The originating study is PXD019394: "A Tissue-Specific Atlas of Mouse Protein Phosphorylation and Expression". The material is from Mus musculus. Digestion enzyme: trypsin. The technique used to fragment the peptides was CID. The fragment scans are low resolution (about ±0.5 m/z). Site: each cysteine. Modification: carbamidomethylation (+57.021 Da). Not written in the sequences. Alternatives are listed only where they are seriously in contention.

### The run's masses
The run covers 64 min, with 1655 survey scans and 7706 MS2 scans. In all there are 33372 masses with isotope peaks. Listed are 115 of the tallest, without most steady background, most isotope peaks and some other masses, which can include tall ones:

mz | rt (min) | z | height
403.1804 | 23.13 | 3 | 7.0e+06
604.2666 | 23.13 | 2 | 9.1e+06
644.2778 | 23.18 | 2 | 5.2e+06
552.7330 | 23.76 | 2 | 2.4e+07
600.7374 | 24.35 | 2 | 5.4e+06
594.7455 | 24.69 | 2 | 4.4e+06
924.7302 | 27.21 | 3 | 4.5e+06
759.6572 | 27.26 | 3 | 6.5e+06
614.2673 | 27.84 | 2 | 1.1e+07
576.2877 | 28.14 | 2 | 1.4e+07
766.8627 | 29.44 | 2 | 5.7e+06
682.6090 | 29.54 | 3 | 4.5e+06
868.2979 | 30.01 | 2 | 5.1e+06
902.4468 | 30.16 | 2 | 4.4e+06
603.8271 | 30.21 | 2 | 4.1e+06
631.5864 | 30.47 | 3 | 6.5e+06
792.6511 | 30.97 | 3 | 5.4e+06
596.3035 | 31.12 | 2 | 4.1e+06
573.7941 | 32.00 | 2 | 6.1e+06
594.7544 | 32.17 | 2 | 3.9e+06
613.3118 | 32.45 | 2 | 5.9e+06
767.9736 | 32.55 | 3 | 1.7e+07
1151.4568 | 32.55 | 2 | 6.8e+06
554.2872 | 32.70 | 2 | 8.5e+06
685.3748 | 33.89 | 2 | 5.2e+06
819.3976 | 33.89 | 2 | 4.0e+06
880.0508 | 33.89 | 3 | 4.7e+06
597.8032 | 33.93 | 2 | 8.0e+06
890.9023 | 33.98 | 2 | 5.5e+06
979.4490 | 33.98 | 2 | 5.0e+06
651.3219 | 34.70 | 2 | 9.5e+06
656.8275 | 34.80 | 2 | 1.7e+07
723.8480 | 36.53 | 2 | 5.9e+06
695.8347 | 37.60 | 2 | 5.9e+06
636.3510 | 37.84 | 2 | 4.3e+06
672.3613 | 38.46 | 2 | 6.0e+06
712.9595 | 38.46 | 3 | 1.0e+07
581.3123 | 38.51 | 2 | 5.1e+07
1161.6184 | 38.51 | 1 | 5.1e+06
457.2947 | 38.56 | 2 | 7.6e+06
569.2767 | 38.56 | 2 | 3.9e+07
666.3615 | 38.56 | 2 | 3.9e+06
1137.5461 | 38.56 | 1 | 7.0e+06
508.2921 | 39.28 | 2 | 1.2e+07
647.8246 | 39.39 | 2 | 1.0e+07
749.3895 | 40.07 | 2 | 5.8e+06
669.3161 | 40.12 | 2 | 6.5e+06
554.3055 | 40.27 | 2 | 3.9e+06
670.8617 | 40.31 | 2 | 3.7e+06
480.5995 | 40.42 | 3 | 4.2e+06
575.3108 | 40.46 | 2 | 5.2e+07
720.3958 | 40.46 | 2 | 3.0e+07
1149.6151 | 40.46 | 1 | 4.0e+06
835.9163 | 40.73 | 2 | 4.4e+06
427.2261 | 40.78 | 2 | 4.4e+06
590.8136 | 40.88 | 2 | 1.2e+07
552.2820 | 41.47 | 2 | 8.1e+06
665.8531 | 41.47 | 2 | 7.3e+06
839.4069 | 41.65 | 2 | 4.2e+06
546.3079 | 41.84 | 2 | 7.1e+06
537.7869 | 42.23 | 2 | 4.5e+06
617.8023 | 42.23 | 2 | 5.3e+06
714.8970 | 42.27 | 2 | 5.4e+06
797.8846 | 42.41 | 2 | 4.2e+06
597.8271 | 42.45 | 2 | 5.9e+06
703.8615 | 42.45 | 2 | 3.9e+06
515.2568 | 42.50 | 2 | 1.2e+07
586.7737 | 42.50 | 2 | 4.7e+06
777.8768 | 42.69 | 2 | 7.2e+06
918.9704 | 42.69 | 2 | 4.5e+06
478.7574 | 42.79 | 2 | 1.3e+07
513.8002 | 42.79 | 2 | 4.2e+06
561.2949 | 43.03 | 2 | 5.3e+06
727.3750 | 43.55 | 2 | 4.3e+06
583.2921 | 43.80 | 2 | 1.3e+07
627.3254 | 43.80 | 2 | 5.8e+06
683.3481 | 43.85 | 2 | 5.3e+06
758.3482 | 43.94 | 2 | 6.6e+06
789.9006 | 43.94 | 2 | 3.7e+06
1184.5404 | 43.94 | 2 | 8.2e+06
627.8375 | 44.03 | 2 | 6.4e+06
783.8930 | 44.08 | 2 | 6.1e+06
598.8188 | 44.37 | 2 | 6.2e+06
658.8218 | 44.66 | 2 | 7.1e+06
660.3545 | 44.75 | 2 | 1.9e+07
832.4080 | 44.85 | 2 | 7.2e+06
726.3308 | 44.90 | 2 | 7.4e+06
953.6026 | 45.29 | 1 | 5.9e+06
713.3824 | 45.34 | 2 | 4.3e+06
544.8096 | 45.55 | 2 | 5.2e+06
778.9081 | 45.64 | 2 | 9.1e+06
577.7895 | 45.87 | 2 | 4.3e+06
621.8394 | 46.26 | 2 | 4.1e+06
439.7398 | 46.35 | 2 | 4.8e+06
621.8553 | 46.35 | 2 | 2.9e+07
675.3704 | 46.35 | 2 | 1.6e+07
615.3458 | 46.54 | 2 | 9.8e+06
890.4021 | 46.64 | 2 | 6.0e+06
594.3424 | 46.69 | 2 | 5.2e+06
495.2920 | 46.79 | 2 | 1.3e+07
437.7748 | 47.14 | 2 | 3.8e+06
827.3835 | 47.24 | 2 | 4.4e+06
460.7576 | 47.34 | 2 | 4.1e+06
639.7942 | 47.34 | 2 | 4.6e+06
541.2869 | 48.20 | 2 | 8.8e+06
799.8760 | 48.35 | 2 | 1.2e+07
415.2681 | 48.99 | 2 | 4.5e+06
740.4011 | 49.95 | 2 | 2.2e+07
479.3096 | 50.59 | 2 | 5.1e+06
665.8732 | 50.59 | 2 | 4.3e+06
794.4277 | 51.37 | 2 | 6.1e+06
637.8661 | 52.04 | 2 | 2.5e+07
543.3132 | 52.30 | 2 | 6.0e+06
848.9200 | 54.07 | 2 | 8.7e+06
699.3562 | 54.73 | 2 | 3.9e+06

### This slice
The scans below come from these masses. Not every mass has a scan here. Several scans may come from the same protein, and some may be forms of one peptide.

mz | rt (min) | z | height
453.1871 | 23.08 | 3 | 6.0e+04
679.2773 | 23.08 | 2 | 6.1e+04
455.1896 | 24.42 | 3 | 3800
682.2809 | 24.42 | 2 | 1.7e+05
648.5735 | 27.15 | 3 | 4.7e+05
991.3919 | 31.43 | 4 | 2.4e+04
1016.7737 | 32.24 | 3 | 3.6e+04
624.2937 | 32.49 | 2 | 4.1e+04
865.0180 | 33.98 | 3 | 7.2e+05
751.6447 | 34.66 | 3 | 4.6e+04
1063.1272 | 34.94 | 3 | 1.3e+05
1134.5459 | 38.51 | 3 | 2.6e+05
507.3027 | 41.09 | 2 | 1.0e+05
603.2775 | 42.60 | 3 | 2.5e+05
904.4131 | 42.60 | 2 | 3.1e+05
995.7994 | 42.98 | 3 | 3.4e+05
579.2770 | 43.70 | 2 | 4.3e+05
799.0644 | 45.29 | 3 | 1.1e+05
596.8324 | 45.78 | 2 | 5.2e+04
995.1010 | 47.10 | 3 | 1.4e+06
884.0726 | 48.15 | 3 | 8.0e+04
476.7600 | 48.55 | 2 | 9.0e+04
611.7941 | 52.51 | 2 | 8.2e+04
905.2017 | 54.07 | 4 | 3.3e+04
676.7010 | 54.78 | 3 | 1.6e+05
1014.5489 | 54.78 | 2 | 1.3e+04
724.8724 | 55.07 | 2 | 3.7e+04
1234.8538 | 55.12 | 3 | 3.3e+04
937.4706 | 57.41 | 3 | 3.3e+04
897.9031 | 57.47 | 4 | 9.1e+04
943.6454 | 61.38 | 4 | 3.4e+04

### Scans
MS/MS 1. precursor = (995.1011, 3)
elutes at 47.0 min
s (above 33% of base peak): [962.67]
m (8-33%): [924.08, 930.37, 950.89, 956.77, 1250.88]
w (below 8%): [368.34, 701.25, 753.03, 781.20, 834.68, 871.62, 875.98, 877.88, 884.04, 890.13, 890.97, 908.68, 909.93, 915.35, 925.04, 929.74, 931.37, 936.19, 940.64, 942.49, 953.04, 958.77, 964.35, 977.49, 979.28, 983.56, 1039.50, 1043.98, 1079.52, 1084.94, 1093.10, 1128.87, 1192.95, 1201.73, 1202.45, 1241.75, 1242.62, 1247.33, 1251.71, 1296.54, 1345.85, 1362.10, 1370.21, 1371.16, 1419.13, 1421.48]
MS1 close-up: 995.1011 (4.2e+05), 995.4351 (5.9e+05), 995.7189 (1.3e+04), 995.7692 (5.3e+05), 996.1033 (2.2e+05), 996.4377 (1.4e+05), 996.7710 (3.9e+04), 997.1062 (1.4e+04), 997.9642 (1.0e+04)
Top candidate: TGTGS[Phospho]PFAGNS[Phospho]PAREGEQDAGSLKDVFK
Posterior probability: 70%
Other contenders: TGT[Phospho]GSPFAGNS[Phospho]PAREGEQDAGSLKDVFK (confidence 10%); T[Phospho]GTGSPFAGNS[Phospho]PAREGEQDAGSLKDVFK (confidence 5%); another sequence or form (confidence 15%)
Too few site-determining ions to place the modification firmly.
Fragment annotation for the leading candidate:
962.67,precursor-H3PO4^3
1250.88,y23^2
924.08,y17^2
964.35,y9
1201.73,y23-H3PO4^2
1128.87,y21^2
1093.10,y20^2
909.93,y26-H3PO4^3
1241.75,y23-H2O^2
1296.54,b26-H3PO4^2
1345.85,b26^2
1247.33,b25-H3PO4^2
1202.45,y22^2

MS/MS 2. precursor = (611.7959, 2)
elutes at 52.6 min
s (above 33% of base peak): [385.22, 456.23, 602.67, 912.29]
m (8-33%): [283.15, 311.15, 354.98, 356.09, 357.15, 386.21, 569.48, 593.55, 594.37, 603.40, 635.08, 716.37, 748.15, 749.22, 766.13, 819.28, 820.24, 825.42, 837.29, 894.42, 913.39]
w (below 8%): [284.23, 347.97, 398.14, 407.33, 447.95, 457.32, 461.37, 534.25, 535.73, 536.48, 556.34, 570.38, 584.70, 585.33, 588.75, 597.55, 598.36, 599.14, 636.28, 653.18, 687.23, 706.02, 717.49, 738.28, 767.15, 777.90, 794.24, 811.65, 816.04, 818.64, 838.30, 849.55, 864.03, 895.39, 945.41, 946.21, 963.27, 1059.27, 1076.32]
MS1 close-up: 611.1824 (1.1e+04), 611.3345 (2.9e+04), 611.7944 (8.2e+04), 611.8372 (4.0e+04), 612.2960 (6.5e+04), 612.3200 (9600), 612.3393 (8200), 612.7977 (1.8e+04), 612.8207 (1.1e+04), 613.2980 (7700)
Top candidate: YFSSMAEFLK
Posterior probability: 99%
Other contenders: none found
Fragment annotation:
602.67,precursor-H2O^2
912.29,y8
283.15,a2
311.15,b2
913.39,y8 iso1
894.42,y8-H2O
825.42,y7
398.14,b3
407.33,y3
945.41,b8-H2O
598.36,b5-H2O
536.48,y4
738.28,y6
687.23,b6
963.27,b8

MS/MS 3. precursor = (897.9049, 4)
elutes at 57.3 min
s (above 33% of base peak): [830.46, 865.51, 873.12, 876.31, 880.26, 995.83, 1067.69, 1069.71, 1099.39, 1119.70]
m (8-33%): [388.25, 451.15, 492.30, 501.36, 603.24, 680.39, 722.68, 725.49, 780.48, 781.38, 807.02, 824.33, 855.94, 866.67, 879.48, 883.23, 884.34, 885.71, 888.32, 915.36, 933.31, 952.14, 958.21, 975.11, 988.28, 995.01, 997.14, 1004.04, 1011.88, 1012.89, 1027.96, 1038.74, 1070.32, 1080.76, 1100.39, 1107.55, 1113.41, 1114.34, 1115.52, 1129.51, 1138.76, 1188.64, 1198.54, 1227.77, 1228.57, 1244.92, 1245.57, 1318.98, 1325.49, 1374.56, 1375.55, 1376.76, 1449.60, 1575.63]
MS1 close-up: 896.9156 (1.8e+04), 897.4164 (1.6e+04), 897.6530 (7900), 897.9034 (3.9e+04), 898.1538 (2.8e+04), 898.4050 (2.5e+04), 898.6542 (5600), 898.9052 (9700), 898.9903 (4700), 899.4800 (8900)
Top candidate: HLSS[Phospho]PPGPVFPFNFQNEYPCSTQCLQSGVGR isolated at M+1
Posterior probability: 70%
Other contenders: HLS[Phospho]SPPGPVFPFNFQNEYPCSTQCLQSGVGR isolated at M+1 (confidence 20%)
Too few site-determining ions to place the modification firmly.
Fragment annotation for the leading candidate:
876.31,y8
873.12,precursor-H3PO4^4
1099.39,b10
603.24,y6
725.49,y13^2
1100.39,b10 iso1
1318.98,y22^2
680.39,b13-H3PO4^2
1449.60,y13
1070.32,b18^2
988.28,b17^2
501.36,b10-H3PO4^2
807.02,y14^2
1244.92,y21^2
1198.54,b20^2
388.25,y4
1325.49,b12-H2O

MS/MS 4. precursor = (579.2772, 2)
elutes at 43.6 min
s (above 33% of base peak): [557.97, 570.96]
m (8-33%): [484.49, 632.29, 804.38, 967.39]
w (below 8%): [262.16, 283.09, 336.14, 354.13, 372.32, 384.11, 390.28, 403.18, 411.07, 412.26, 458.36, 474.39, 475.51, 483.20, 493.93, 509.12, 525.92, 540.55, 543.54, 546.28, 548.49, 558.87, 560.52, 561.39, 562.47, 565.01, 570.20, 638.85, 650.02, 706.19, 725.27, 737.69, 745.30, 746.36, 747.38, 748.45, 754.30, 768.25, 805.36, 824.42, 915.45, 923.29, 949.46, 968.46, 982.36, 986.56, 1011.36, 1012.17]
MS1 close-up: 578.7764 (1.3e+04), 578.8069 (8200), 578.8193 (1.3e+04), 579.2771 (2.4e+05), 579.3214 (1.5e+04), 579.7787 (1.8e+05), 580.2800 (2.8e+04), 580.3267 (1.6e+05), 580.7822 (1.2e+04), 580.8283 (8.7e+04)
Top candidate: [Carbamyl]-FYGDLEKDK
Posterior probability: 85%
Other contenders: another sequence or form (confidence 15%)
Fragment annotation:
804.38,y7
484.49,y8^2
632.29,y5
967.39,y8
570.20,precursor-H2O^2
1011.36,b8
805.36,y7 iso1
968.46,y8 iso1
390.28,y3
262.16,y2
336.14,b2-H2O
768.25,b6
1012.17,b8 iso1

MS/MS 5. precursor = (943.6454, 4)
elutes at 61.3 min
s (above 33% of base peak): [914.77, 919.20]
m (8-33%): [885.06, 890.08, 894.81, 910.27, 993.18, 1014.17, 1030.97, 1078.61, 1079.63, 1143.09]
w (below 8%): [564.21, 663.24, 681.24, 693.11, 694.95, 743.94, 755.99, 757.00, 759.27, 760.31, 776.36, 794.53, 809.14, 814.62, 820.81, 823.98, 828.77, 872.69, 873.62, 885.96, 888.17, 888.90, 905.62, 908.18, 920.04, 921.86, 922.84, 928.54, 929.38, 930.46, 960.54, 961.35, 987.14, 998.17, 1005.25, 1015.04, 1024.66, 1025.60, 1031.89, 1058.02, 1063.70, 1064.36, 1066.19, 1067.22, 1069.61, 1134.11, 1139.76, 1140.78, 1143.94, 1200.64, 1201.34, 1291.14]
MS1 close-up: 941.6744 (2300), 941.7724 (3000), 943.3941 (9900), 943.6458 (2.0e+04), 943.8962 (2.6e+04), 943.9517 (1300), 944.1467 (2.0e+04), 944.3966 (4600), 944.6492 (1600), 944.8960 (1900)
Top candidate: N[Deamidated]HT[Phospho]PMVINSDT[Phospho]DEEEEEEEEEVSAALTLAHLK isolated at M+1
Posterior probability: 75%
Other contenders: NHT[Phospho]PMVIN[Deamidated]SDT[Phospho]DEEEEEEEEEVSAALTLAHLK isolated at M+1 (confidence 15%)
Fragment annotation for the leading candidate:
919.20,precursor-H3PO4^4
1078.61,y19^2
1014.17,y18^2
993.18,b16-H2O^2 or b16-NH3^2
885.06,y16^2
1143.09,y20^2
1024.66,y10
663.24,b6-H3PO4
823.98,b14-H3PO4^2
776.36,b7-H3PO4
1025.60,y10 iso1
759.27,b13-H3PO4^2
1200.64,y21^2
1291.14,y22^2
694.95,b12-H3PO4^2

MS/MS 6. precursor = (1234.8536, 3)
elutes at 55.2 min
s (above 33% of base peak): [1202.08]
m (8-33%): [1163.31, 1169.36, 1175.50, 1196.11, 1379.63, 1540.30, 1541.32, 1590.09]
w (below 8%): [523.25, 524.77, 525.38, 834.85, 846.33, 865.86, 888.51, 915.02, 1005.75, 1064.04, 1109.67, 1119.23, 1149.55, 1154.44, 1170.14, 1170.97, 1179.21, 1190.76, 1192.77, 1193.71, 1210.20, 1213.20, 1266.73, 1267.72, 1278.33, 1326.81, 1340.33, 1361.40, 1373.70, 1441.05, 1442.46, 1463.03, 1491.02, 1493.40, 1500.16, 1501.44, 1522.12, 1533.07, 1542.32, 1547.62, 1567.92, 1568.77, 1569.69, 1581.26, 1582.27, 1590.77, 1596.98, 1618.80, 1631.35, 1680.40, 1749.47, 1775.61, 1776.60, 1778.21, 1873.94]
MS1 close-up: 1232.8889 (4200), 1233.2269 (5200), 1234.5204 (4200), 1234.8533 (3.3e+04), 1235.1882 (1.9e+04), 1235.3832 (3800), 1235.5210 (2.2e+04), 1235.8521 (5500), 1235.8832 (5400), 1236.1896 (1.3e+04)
Top candidate: WRS[Phospho]LPGS[Phospho]PEFLHQACPFMGCEESLSDGPPPR isolated at M+1
Posterior probability: 99%
Other contenders: none found
Fragment annotation:
1202.08,precursor-H3PO4^3
1541.32,b26-H3PO4^2
1540.30,y27^2
1590.09,b26^2
1379.63,y24^2
523.25,y5
1680.40,y29^2
525.38,b4-H3PO4
888.51,y16^2
834.85,b14-H3PO4^2
1266.73,y22^2
1631.35,y29-H3PO4^2
1581.26,b26-H2O^2
915.02,b15-H3PO4^2
1569.69,b27-H3PO4^2
846.33,b7-H3PO4
1547.62,y28-H3PO4^2
1596.98,y28^2

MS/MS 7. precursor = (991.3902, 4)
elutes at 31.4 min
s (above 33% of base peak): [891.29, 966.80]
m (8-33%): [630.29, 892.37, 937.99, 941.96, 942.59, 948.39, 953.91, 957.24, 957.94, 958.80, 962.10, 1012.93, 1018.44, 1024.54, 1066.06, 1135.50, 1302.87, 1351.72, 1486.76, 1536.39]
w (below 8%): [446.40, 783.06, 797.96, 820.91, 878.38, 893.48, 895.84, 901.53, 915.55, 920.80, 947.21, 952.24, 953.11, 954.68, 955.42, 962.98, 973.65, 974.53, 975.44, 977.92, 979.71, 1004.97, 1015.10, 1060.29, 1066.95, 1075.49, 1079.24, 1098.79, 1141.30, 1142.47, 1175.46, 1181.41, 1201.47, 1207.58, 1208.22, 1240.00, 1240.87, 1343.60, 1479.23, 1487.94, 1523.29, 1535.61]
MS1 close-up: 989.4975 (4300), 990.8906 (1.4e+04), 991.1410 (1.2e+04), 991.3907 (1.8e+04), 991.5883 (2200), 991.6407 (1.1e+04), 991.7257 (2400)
Top candidate: IET[Phospho]DEES[Phospho]CDNAHGDADQPARDSQPSALPSEQESSK isolated at M+2
Posterior probability: 65%
Other contenders: IETDEES[Phospho]CDNAHGDADQPARDS[Phospho]QPSALPSEQESSK isolated at M+2 (confidence 10%); IET[Phospho]DEESCDNAHGDADQPARDS[Phospho]QPSALPSEQESSK isolated at M+2 (confidence 5%); another sequence or form (confidence 20%)
Too few site-determining ions to place the modification firmly.
Fragment annotation for the leading candidate:
966.80,precursor-H3PO4^4
891.29,y8
892.37,y8 iso1
1024.54,b17^2
1351.72,b23^2
953.91,b26-H3PO4^3
957.94,y18^2
1302.87,b23-H3PO4^2
630.29,y12^2
1486.76,b27-H3PO4^2
1012.93,y19-NH3^2 or y19-H2O^2
948.39,y18-H2O^2
1066.06,y30-H3PO4^3
1479.23,b26^2
1079.24,y20^2
1075.49,y10
1141.30,b9-H3PO4
446.40,y8^2

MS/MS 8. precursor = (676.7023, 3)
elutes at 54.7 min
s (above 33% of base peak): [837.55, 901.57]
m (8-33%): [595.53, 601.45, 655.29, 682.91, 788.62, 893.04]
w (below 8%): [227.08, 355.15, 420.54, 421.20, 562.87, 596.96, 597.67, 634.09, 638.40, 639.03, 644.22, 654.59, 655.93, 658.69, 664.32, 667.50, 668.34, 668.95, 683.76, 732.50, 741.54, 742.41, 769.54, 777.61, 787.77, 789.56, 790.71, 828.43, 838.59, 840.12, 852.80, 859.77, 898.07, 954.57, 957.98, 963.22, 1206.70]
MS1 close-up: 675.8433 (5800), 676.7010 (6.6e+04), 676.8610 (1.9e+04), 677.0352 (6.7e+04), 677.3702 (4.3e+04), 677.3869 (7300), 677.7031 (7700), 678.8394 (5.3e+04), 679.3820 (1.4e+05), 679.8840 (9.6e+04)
Top candidate: LLQPLVGLEAAELGS[Phospho]PGKR
Posterior probability: 99%
Other contenders: none found
Fragment annotation:
837.55,y16^2
901.57,y17^2
595.53,y17-H2O^3
601.45,y17^3
788.62,y16-H3PO4^2
682.91,y13^2
644.22,precursor-H3PO4^3
355.15,b3
852.80,y17-H3PO4^2
634.09,y13-H3PO4^2
732.50,y14^2
227.08,b2
654.59,y12^2
597.67,y11^2
957.98,y18^2

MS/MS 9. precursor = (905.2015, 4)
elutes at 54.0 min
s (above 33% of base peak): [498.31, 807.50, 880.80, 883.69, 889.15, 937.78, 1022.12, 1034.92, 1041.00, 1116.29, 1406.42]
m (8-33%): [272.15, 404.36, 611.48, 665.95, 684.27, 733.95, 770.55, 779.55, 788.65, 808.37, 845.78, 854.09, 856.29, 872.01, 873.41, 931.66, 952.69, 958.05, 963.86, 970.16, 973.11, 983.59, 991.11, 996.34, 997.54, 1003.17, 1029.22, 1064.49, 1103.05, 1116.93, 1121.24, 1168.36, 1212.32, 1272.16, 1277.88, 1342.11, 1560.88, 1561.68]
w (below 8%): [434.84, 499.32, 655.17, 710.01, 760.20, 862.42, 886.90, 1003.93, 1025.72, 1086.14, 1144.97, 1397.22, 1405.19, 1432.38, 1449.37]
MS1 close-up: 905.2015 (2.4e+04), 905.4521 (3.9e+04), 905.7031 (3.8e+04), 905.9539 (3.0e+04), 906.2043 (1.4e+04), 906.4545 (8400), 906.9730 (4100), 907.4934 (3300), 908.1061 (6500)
Top candidate: KSSVRT[Phospho]PES[Phospho]VVSTGPELQPLTSIEQPVIPEPR
Posterior probability: 15%
Other contenders: KS[Phospho]SVRT[Phospho]PESVVSTGPELQPLTSIEQPVIPEPR (confidence 15%); KSS[Phospho]VRT[Phospho]PESVVSTGPELQPLTSIEQPVIPEPR (confidence 15%); KS[Phospho]SVRTPES[Phospho]VVSTGPELQPLTSIEQPVIPEPR (confidence 10%); another sequence or form (confidence 45%)
Too few site-determining ions to place the modification firmly.
Fragment annotation for the leading candidate:
1041.00,b28^3
807.50,y7
880.80,precursor-H3PO4^4
1022.12,b18^2 or y18^2
1406.42,b25^2
498.31,y4
937.78,b25^3 or b26-H3PO4^3
1116.29,b30^3 or b31-H3PO4^3
788.65,y14^2 or b14^2
1560.88,b28^2
1003.17,b27^3
665.95,b11^2
808.37,y7 iso1
1342.11,b24^2
611.48,y5
1212.32,b22-H2O^2
958.05,b17^2
272.15,y2
1064.49,y9
1277.88,b23^2
404.36,y7^2
973.11,b18-H3PO4^2
760.20,b13^2
499.32,y4 iso1
862.42,b24-H3PO4^3
1397.22,b25-H2O^2
1144.97,y21^2

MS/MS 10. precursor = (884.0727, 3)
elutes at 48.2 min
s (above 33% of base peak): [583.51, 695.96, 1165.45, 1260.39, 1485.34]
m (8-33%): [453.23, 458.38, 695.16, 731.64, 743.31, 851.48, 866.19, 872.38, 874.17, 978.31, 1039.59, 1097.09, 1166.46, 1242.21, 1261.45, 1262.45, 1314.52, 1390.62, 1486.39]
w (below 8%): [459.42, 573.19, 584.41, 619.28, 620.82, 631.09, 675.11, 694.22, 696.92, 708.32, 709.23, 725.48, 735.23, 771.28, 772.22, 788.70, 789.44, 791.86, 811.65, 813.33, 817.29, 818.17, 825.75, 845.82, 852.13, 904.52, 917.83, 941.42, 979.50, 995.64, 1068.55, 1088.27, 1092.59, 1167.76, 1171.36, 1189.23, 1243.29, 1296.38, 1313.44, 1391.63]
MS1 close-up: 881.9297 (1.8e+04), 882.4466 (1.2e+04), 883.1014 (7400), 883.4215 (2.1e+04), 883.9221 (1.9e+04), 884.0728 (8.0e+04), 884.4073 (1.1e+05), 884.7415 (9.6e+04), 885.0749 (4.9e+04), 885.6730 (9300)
Top candidate: RGCSFES[Phospho]PSTAPQPPGPLMDPLTK
Posterior probability: 65%
Other contenders: RGCS[Phospho]FESPSTAPQPPGPLMDPLTK (confidence 20%)
Too few site-determining ions to place the modification firmly.
Fragment annotation for the leading candidate:
583.51,y11^2
695.96,y13^2
1260.39,b11
1165.45,y11
1485.34,b13
743.31,b13^2
1486.39,b13 iso1
1166.46,y11 iso1
1242.21,b11-H2O
1390.62,y13
458.38,y4
731.64,y14^2
851.48,precursor-H3PO4^3
1097.09,b20^2
874.17,y17^2
1261.45,b11 iso1
1039.59,b19^2
1068.55,y10
1391.63,y13 iso1
573.19,y5
694.22,b13-H3PO4^2
817.29,y7
1171.36,b10-H2O
459.42,y4 iso1
1088.27,b9
1189.23,b10

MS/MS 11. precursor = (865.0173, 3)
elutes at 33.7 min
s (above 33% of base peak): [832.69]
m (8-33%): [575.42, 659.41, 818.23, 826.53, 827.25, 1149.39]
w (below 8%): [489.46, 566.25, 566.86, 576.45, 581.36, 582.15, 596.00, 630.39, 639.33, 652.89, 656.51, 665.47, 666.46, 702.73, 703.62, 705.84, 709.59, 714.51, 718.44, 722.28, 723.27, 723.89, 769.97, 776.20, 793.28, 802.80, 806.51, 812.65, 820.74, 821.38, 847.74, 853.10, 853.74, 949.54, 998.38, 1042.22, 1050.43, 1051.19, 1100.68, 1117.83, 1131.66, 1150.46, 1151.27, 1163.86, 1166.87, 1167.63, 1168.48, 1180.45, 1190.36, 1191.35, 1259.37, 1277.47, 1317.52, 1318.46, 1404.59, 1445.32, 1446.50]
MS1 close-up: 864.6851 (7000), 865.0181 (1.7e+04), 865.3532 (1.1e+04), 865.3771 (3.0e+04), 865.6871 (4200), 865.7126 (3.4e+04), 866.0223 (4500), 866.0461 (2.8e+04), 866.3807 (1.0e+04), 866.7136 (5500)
Top candidate: no confident match

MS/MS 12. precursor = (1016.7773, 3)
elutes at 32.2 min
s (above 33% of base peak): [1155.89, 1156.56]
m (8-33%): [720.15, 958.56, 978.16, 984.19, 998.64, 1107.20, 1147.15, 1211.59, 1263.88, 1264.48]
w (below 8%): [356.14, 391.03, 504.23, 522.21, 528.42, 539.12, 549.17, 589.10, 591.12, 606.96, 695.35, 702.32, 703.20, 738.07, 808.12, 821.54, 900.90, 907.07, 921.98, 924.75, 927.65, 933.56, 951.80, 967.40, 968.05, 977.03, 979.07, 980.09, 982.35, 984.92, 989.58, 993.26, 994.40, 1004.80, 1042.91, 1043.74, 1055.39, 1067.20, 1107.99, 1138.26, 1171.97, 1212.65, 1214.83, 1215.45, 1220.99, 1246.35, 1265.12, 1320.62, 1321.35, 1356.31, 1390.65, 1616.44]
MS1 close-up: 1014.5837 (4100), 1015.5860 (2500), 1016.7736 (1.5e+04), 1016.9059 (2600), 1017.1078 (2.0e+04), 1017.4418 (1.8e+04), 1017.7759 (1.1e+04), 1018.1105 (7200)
Top candidate: SYSALSEPEPQSSASQSSGASEADS[Phospho]PRQK
Posterior probability: 75%
Other contenders: another sequence or form (confidence 25%)
Fragment annotation:
1155.89,y22^2
1211.59,y23-H2O^2
984.19,precursor-H3PO4^3
1263.88,y24^2
1107.20,y22-H3PO4^2
1147.15,y22-H2O^2
720.15,b7-H2O
1320.62,y25^2
1042.91,y20^2
695.35,y5
1356.31,y26^2
522.21,b5
528.42,y4

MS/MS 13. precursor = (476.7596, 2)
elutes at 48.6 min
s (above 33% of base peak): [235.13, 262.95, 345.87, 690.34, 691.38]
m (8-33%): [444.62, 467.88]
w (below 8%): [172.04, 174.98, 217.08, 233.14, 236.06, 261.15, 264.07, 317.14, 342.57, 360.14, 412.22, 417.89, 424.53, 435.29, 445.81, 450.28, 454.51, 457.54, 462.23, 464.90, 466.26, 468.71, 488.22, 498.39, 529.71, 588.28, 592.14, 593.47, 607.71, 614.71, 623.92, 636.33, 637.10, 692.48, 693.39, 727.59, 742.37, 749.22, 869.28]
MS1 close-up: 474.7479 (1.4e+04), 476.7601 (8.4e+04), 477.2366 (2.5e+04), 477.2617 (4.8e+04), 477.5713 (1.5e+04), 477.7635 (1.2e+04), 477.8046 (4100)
Top candidate: DFPLYLGK
Posterior probability: 35%
Other contenders: another sequence or form (confidence 65%)
Fragment annotation:
690.34,y6
235.13,a2
262.95,b2
345.87,y6^2
691.38,y6 iso1
467.88,precursor-H2O^2
462.23,y4-H2O

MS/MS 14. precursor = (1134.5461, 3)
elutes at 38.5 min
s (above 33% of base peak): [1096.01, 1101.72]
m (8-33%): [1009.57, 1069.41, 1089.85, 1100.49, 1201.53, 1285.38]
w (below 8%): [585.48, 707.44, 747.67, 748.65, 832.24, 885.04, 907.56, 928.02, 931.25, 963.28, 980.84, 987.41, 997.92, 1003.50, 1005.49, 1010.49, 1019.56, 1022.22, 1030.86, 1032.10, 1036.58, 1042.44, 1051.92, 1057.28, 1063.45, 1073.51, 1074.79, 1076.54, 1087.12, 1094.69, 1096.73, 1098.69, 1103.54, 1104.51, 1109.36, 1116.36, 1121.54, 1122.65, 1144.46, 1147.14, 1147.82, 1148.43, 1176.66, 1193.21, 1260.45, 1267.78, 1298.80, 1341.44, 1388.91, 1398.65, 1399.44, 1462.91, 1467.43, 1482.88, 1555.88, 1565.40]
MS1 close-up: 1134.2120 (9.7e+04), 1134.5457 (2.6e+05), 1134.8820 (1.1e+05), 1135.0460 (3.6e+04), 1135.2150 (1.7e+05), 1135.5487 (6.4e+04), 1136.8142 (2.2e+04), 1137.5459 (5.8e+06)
Top candidate: VPS[Phospho]PKQDAIGKPPPSSTSAGNQS[Phospho]PPETPVLTR isolated at M+1
Posterior probability: 60%
Other contenders: VPS[Phospho]PKQDAIGKPPPSSTS[Phospho]AGNQSPPETPVLTR isolated at M+1 (confidence 10%); VPS[Phospho]PKQDAIGKPPPSS[Phospho]TSAGNQSPPETPVLTR isolated at M+1 (confidence 5%); VPS[Phospho]PKQDAIGKPPPS[Phospho]STSAGNQSPPETPVLTR isolated at M+1 (confidence 5%); another sequence or form (confidence 20%)
Too few site-determining ions to place the modification firmly.
Fragment annotation for the leading candidate:
1101.72,precursor-H3PO4^3
1100.49,y21^2
1009.57,y9
1285.38,y25^2
1201.53,b11
1010.49,y9 iso1
1147.82,b23-H3PO4^2
585.48,y5
1193.21,y23^2
928.02,b18^2
832.24,b7
1073.51,b10
1103.54,b11-H3PO4
1176.66,y10

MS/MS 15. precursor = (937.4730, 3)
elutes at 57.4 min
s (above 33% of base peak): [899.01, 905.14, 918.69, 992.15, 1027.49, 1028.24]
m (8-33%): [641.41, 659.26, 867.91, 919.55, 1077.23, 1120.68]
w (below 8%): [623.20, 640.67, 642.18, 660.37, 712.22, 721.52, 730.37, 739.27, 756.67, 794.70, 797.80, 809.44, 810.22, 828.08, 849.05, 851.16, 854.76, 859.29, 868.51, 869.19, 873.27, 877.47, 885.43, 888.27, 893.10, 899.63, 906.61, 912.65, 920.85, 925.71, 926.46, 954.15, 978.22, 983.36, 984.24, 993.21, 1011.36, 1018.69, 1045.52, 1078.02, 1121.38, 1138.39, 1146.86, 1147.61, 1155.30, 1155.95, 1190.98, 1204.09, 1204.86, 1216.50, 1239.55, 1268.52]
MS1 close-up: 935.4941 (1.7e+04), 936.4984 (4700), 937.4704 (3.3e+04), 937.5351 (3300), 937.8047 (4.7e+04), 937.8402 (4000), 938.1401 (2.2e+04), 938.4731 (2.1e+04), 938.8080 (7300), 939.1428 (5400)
Top candidate: SSGTAS[Phospho]SVAFTPLQGLEIVNPQAAEKK
Posterior probability: 55%
Other contenders: SS[Phospho]GTASSVAFTPLQGLEIVNPQAAEKK (confidence 10%); SSGT[Phospho]ASSVAFTPLQGLEIVNPQAAEKK (confidence 10%); S[Phospho]SGTASSVAFTPLQGLEIVNPQAAEKK (confidence 5%); another sequence or form (confidence 20%)
Too few site-determining ions to place the modification firmly.
Fragment annotation for the leading candidate:
905.14,precursor-H3PO4^3
1027.49,y19^2
992.15,y18^2
918.69,y17^2
1077.23,y20^2
659.26,b8-H3PO4 or b14-H3PO4^2
867.91,y16^2
1120.68,y21^2
877.47,b10-H3PO4
730.37,b9-H3PO4
885.43,y8

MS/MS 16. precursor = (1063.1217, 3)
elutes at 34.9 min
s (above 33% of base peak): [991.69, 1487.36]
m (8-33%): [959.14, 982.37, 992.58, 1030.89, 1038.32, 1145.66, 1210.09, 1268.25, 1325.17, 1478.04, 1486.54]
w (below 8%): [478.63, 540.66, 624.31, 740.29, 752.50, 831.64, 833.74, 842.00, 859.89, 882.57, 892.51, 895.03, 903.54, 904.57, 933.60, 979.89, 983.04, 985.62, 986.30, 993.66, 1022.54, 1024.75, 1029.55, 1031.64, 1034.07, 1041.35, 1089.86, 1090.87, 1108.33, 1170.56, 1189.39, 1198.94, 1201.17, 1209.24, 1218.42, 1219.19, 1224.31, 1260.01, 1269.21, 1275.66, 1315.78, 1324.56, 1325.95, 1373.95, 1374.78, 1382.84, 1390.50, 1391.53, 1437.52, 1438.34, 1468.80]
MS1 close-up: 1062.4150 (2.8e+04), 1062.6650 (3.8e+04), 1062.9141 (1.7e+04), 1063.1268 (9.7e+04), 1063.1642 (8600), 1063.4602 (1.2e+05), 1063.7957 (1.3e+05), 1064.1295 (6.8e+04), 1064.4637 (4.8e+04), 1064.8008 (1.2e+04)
Top candidate: SQPQVLVEQSQSASGRDS[Phospho]DTDVEEESSGR
Posterior probability: 80%
Other contenders: SQPQVLVEQSQSASGRDSDT[Phospho]DVEEESSGR (confidence 10%); another sequence or form (confidence 10%)
Too few site-determining ions to place the modification firmly.
Fragment annotation for the leading candidate:
991.69,b19-H3PO4^2 or y27^3
1486.54,y27^2
959.14,y26^3 or y27-H3PO4^3
1268.25,y23^2
1030.89,precursor-H3PO4^3
982.37,y18^2
1218.42,y22^2
1275.66,y24-H3PO4^2
1324.56,y24^2
903.54,y16^2
859.89,y15^2
1390.50,y12
1108.33,y10
892.51,y8
752.50,b7
1089.86,y20^2
842.00,b16^2

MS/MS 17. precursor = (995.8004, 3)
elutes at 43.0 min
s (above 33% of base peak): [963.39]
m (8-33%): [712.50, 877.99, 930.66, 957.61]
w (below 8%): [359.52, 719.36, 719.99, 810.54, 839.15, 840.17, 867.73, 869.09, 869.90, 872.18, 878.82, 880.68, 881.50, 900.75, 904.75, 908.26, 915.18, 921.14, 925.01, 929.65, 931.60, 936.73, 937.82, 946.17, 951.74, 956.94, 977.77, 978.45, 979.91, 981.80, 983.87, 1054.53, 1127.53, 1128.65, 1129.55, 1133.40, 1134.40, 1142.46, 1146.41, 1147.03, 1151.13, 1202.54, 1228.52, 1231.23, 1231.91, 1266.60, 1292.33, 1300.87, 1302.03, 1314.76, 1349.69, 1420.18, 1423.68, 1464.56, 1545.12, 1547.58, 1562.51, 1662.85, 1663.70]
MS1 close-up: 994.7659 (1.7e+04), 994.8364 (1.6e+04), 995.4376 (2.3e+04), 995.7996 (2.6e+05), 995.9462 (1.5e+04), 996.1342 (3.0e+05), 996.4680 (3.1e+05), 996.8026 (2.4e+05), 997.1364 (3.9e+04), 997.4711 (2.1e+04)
Top candidate: TGQAGS[Phospho]LSGS[Phospho]PKPFSPQAPTPIMTKPDK
Posterior probability: 60%
Other contenders: T[Phospho]GQAGSLSGS[Phospho]PKPFSPQAPTPIMTKPDK (confidence 15%); TGQAGS[Phospho]LS[Phospho]GSPKPFSPQAPTPIMTKPDK (confidence 10%); TGQAGSLS[Phospho]GS[Phospho]PKPFSPQAPTPIMTKPDK (confidence 5%)
Too few site-determining ions to place the modification firmly.
Fragment annotation for the leading candidate:
963.39,precursor-H3PO4^3
712.50,y13^2
877.99,y16^2
1146.41,y21^2
1127.53,y10
1133.40,b12-H3PO4
869.09,y16-H2O^2
1134.40,b12-H3PO4 iso1
1420.18,b27^2
1128.65,y10 iso1

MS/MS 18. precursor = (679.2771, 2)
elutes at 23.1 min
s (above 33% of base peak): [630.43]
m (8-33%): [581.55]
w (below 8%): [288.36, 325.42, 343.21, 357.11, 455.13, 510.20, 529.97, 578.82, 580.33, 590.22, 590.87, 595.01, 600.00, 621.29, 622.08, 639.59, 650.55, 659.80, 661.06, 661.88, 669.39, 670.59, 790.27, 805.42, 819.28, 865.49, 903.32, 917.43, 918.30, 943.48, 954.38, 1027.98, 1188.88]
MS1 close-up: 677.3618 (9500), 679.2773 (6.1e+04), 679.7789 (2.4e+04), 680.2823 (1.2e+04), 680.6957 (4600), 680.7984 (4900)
Top candidate: MRS[Phospho]PQPAS[Phospho]PAR
Posterior probability: 99%
Other contenders: none found
Fragment annotation:
630.43,precursor-H3PO4^2
580.33,y6-H3PO4
903.32,y8
343.21,y3
917.43,b8-H3PO4
455.13,b3
805.42,y8-H3PO4
918.30,b8-H3PO4 iso1
357.11,b3-H3PO4
510.20,y4

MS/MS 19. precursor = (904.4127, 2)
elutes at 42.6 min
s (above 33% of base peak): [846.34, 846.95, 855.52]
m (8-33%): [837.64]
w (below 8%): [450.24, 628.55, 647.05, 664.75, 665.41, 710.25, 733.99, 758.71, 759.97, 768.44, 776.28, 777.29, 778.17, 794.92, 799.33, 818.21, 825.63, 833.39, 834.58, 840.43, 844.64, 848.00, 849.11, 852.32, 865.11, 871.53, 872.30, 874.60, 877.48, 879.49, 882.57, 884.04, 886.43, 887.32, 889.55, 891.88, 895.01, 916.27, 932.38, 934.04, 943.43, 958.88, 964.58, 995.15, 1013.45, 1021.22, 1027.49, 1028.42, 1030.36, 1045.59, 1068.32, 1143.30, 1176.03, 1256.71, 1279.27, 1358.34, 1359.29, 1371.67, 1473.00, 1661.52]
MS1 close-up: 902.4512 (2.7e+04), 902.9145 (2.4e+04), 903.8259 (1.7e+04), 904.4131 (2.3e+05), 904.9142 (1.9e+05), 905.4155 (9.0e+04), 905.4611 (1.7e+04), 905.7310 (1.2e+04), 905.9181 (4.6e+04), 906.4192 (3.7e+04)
Top candidate: AAMYDIISS[Phospho]PTKDSTK
Posterior probability: 95%
Other contenders: none found
Fragment annotation:
855.52,precursor-H3PO4^2
778.17,b7
776.28,y7
943.43,y8
450.24,y4
1030.36,y9
833.39,y14^2
1256.71,y11
1358.34,b12
932.38,y9-H3PO4
647.05,b6-H2O
1371.67,y12
777.29,y7 iso1
1045.59,y10-H3PO4
1359.29,b12 iso1

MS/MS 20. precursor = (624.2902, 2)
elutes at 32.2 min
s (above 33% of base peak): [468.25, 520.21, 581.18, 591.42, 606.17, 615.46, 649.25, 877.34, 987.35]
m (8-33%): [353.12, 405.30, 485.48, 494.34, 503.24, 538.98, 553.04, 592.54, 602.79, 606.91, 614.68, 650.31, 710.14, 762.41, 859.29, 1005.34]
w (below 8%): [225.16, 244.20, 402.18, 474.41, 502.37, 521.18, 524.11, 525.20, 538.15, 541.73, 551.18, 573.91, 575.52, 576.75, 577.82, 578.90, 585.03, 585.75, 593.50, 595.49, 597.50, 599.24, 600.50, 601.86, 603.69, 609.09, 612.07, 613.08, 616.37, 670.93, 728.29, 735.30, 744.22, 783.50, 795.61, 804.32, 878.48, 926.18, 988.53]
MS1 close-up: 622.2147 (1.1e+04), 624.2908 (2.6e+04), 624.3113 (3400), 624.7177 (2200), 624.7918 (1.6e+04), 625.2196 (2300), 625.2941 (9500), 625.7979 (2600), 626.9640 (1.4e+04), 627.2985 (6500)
Top candidate: EIQDLEDTER
Posterior probability: 99%
Other contenders: none found
Fragment annotation:
649.25,y5
520.21,y4
581.18,b5-H2O
877.34,y7
615.46,precursor-H2O^2
468.25,b4-H2O
503.24,y8^2 or y4-NH3
494.34,y8-H2O^2
710.14,b6-H2O
353.12,b3-H2O
762.41,y6
1005.34,y8
405.30,y3
859.29,y7-H2O
650.31,y5 iso1
599.24,b5
728.29,b6
878.48,y7 iso1
521.18,y4 iso1
225.16,b2-H2O

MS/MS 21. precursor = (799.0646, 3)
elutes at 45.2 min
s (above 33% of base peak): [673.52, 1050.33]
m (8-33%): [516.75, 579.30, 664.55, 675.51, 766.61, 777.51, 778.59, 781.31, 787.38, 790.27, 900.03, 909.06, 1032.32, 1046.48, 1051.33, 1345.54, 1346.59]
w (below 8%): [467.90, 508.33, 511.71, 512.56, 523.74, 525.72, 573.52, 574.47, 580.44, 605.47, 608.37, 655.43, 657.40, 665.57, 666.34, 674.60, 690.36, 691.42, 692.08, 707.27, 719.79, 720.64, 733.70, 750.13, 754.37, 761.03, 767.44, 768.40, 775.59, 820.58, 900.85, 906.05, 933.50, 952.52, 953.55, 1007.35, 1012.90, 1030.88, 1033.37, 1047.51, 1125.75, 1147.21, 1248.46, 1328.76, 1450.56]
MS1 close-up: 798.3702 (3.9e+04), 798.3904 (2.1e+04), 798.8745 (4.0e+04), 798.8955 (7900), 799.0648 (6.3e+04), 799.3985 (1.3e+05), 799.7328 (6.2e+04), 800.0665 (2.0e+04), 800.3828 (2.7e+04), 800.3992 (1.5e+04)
Top candidate: SAVKT[Phospho]PEASVPTTPELQPFTSK
Posterior probability: 65%
Other contenders: S[Phospho]AVKTPEASVPTTPELQPFTSK (confidence 30%)
Too few site-determining ions to place the modification firmly.
Fragment annotation for the leading candidate:
673.52,y12^2
1050.33,b10
1046.48,y9
1345.54,y12
909.06,b17^2
1051.33,b10 iso1
1346.59,y12 iso1
1032.32,b10-H2O or b20-H3PO4^2
579.30,y5
675.51,b13^2
900.03,b17-H2O^2
664.55,y12-H2O^2 or b6
516.75,b10-H2O^2
1047.51,y9 iso1
952.52,b10-H3PO4
707.27,y6
580.44,y5 iso1
820.58,y7

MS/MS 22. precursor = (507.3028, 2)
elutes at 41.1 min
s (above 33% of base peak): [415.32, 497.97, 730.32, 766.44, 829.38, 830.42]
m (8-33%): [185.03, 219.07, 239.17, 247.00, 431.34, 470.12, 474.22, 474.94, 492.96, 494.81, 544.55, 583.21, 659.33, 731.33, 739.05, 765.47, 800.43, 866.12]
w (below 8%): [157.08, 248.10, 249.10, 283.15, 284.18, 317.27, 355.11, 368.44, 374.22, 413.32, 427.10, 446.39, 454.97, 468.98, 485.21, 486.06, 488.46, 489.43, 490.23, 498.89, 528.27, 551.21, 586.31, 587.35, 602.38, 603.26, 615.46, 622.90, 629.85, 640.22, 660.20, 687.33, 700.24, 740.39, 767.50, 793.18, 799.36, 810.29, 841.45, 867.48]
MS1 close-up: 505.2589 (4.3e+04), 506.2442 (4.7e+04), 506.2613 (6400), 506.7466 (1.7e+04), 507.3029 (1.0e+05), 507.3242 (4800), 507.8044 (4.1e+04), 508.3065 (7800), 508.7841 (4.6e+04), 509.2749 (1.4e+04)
Top candidate: ALVDALGVQK
Posterior probability: 99%
Other contenders: none found
Fragment annotation:
829.38,y8
730.32,y7
415.32,y8^2
497.97,precursor-H2O^2
830.42,y8 iso1
431.34,y4
583.21,b6
185.03,b2
470.12,b5
731.33,y7 iso1
284.18,b3
640.22,b7
157.08,a2
867.48,b9
374.22,y3

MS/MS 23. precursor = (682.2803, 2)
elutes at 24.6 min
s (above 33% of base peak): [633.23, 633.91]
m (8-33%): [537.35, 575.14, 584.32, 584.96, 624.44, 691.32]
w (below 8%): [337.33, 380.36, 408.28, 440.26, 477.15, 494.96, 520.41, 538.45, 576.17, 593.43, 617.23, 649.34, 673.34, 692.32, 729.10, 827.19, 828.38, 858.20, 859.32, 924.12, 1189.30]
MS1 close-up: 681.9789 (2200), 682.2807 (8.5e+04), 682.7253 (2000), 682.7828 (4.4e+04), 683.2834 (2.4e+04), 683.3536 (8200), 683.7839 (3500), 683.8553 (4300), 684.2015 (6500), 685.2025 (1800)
Top candidate: [Gln->pyro-Glu]-QRS[Phospho]AS[Phospho]PGPPPAR
Posterior probability: 99%
Other contenders: none found
Fragment annotation:
633.23,precursor-H3PO4^2
575.14,b5-H3PO4
537.35,y5
691.32,y7
576.17,b5-H3PO4 iso1
827.19,b7
692.32,y7 iso1
408.28,b4-H3PO4
538.45,y5 iso1
440.26,y4
729.10,b7-H3PO4
828.38,b7 iso1

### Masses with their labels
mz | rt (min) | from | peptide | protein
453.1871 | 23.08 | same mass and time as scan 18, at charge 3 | MRS[Phospho]PQPAS[Phospho]PAR | Synpo (or a close relative)
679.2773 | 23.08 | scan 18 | MRS[Phospho]PQPAS[Phospho]PAR | Synpo (or a close relative)
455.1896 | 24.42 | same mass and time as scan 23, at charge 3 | [Gln->pyro-Glu]-QRS[Phospho]AS[Phospho]PGPPPAR | Scaf1
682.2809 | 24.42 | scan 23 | [Gln->pyro-Glu]-QRS[Phospho]AS[Phospho]PGPPPAR | Scaf1
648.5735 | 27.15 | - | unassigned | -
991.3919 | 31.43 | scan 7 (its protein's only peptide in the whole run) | IET[Phospho]DEES[Phospho]CDNAHGDADQPARDSQPSALPSEQESSK isolated at M+2 (uncertain) | Rsf1, if the peptide is right (rests on one peptide)
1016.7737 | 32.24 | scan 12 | SYSALSEPEPQSSASQSSGASEADS[Phospho]PRQK (uncertain) | Mdc1, if the peptide is right
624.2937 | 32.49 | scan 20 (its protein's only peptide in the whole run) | EIQDLEDTER | Tex14 (rests on one peptide)
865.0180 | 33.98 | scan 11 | unassigned | -
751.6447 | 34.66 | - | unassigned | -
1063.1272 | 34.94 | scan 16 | SQPQVLVEQSQSASGRDS[Phospho]DTDVEEESSGR (site uncertain) | Mdc1
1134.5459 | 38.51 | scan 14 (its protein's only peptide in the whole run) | VPS[Phospho]PKQDAIGKPPPSSTSAGNQS[Phospho]PPETPVLTR isolated at M+1 (uncertain) | Zmynd8, if the peptide is right (rests on one peptide)
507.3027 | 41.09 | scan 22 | ALVDALGVQK | Atr
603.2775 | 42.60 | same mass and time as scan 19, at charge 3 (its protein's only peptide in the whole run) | AAMYDIISS[Phospho]PTKDSTK | Nipbl (rests on one peptide)
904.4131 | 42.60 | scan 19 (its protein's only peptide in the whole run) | AAMYDIISS[Phospho]PTKDSTK | Nipbl (rests on one peptide)
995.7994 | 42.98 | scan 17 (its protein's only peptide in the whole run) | TGQAGS[Phospho]LSGS[Phospho]PKPFSPQAPTPIMTKPDK (site uncertain) | Zmynd8 (rests on one peptide)
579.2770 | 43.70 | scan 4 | [Carbamyl]-FYGDLEKDK | Calr
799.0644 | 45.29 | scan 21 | SAVKT[Phospho]PEASVPTTPELQPFTSK (site uncertain) | Mdc1
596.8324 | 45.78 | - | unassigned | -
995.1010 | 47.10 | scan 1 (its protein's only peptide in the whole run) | TGTGS[Phospho]PFAGNS[Phospho]PAREGEQDAGSLKDVFK (site uncertain) | Zc3h4 (rests on one peptide)
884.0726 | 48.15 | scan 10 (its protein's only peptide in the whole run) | RGCSFES[Phospho]PSTAPQPPGPLMDPLTK (site uncertain) | Garnl3 (rests on one peptide)
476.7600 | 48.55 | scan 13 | DFPLYLGK (only a guess) | Mdc1, if the peptide is right
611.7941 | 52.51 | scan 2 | YFSSMAEFLK | Prpf31
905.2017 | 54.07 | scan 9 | KSSVRT[Phospho]PES[Phospho]VVSTGPELQPLTSIEQPVIPEPR (only a guess) | Mdc1, if the peptide is right
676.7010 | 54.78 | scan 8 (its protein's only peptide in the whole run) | LLQPLVGLEAAELGS[Phospho]PGKR | Plekhg4 (rests on one peptide)
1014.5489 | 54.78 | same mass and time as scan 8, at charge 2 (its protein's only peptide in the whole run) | LLQPLVGLEAAELGS[Phospho]PGKR | Plekhg4 (rests on one peptide)
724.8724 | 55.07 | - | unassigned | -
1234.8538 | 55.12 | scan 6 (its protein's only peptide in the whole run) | WRS[Phospho]LPGS[Phospho]PEFLHQACPFMGCEESLSDGPPPR isolated at M+1 | Tesk2 (rests on one peptide)
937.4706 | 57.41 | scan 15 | SSGTAS[Phospho]SVAFTPLQGLEIVNPQAAEKK (site uncertain) | Prpf31
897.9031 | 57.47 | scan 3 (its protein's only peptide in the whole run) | HLSS[Phospho]PPGPVFPFNFQNEYPCSTQCLQSGVGR isolated at M+1 (site uncertain) | Predicted gene 11837 (A0A9L6KDP1) (rests on one peptide)
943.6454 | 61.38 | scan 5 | N[Deamidated]HT[Phospho]PMVINSDT[Phospho]DEEEEEEEEEVSAALTLAHLK isolated at M+1 (uncertain) | a variant or close relative of Mdc1

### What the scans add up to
- Scans 2 and 15: 2 peptides of U4/U6 small nuclear ribonucleoprotein Prp31 (Prpf31, Q8CCF0). These scans cover residues 445-471 and 479-488 of its 499 residues.
- Scans 5, 16 and 21: 3 peptides of Mediator of DNA damage checkpoint protein 1 (Mdc1, Q5PSV9) or of its close relatives. Scans 9, 12 and 13 may belong here too.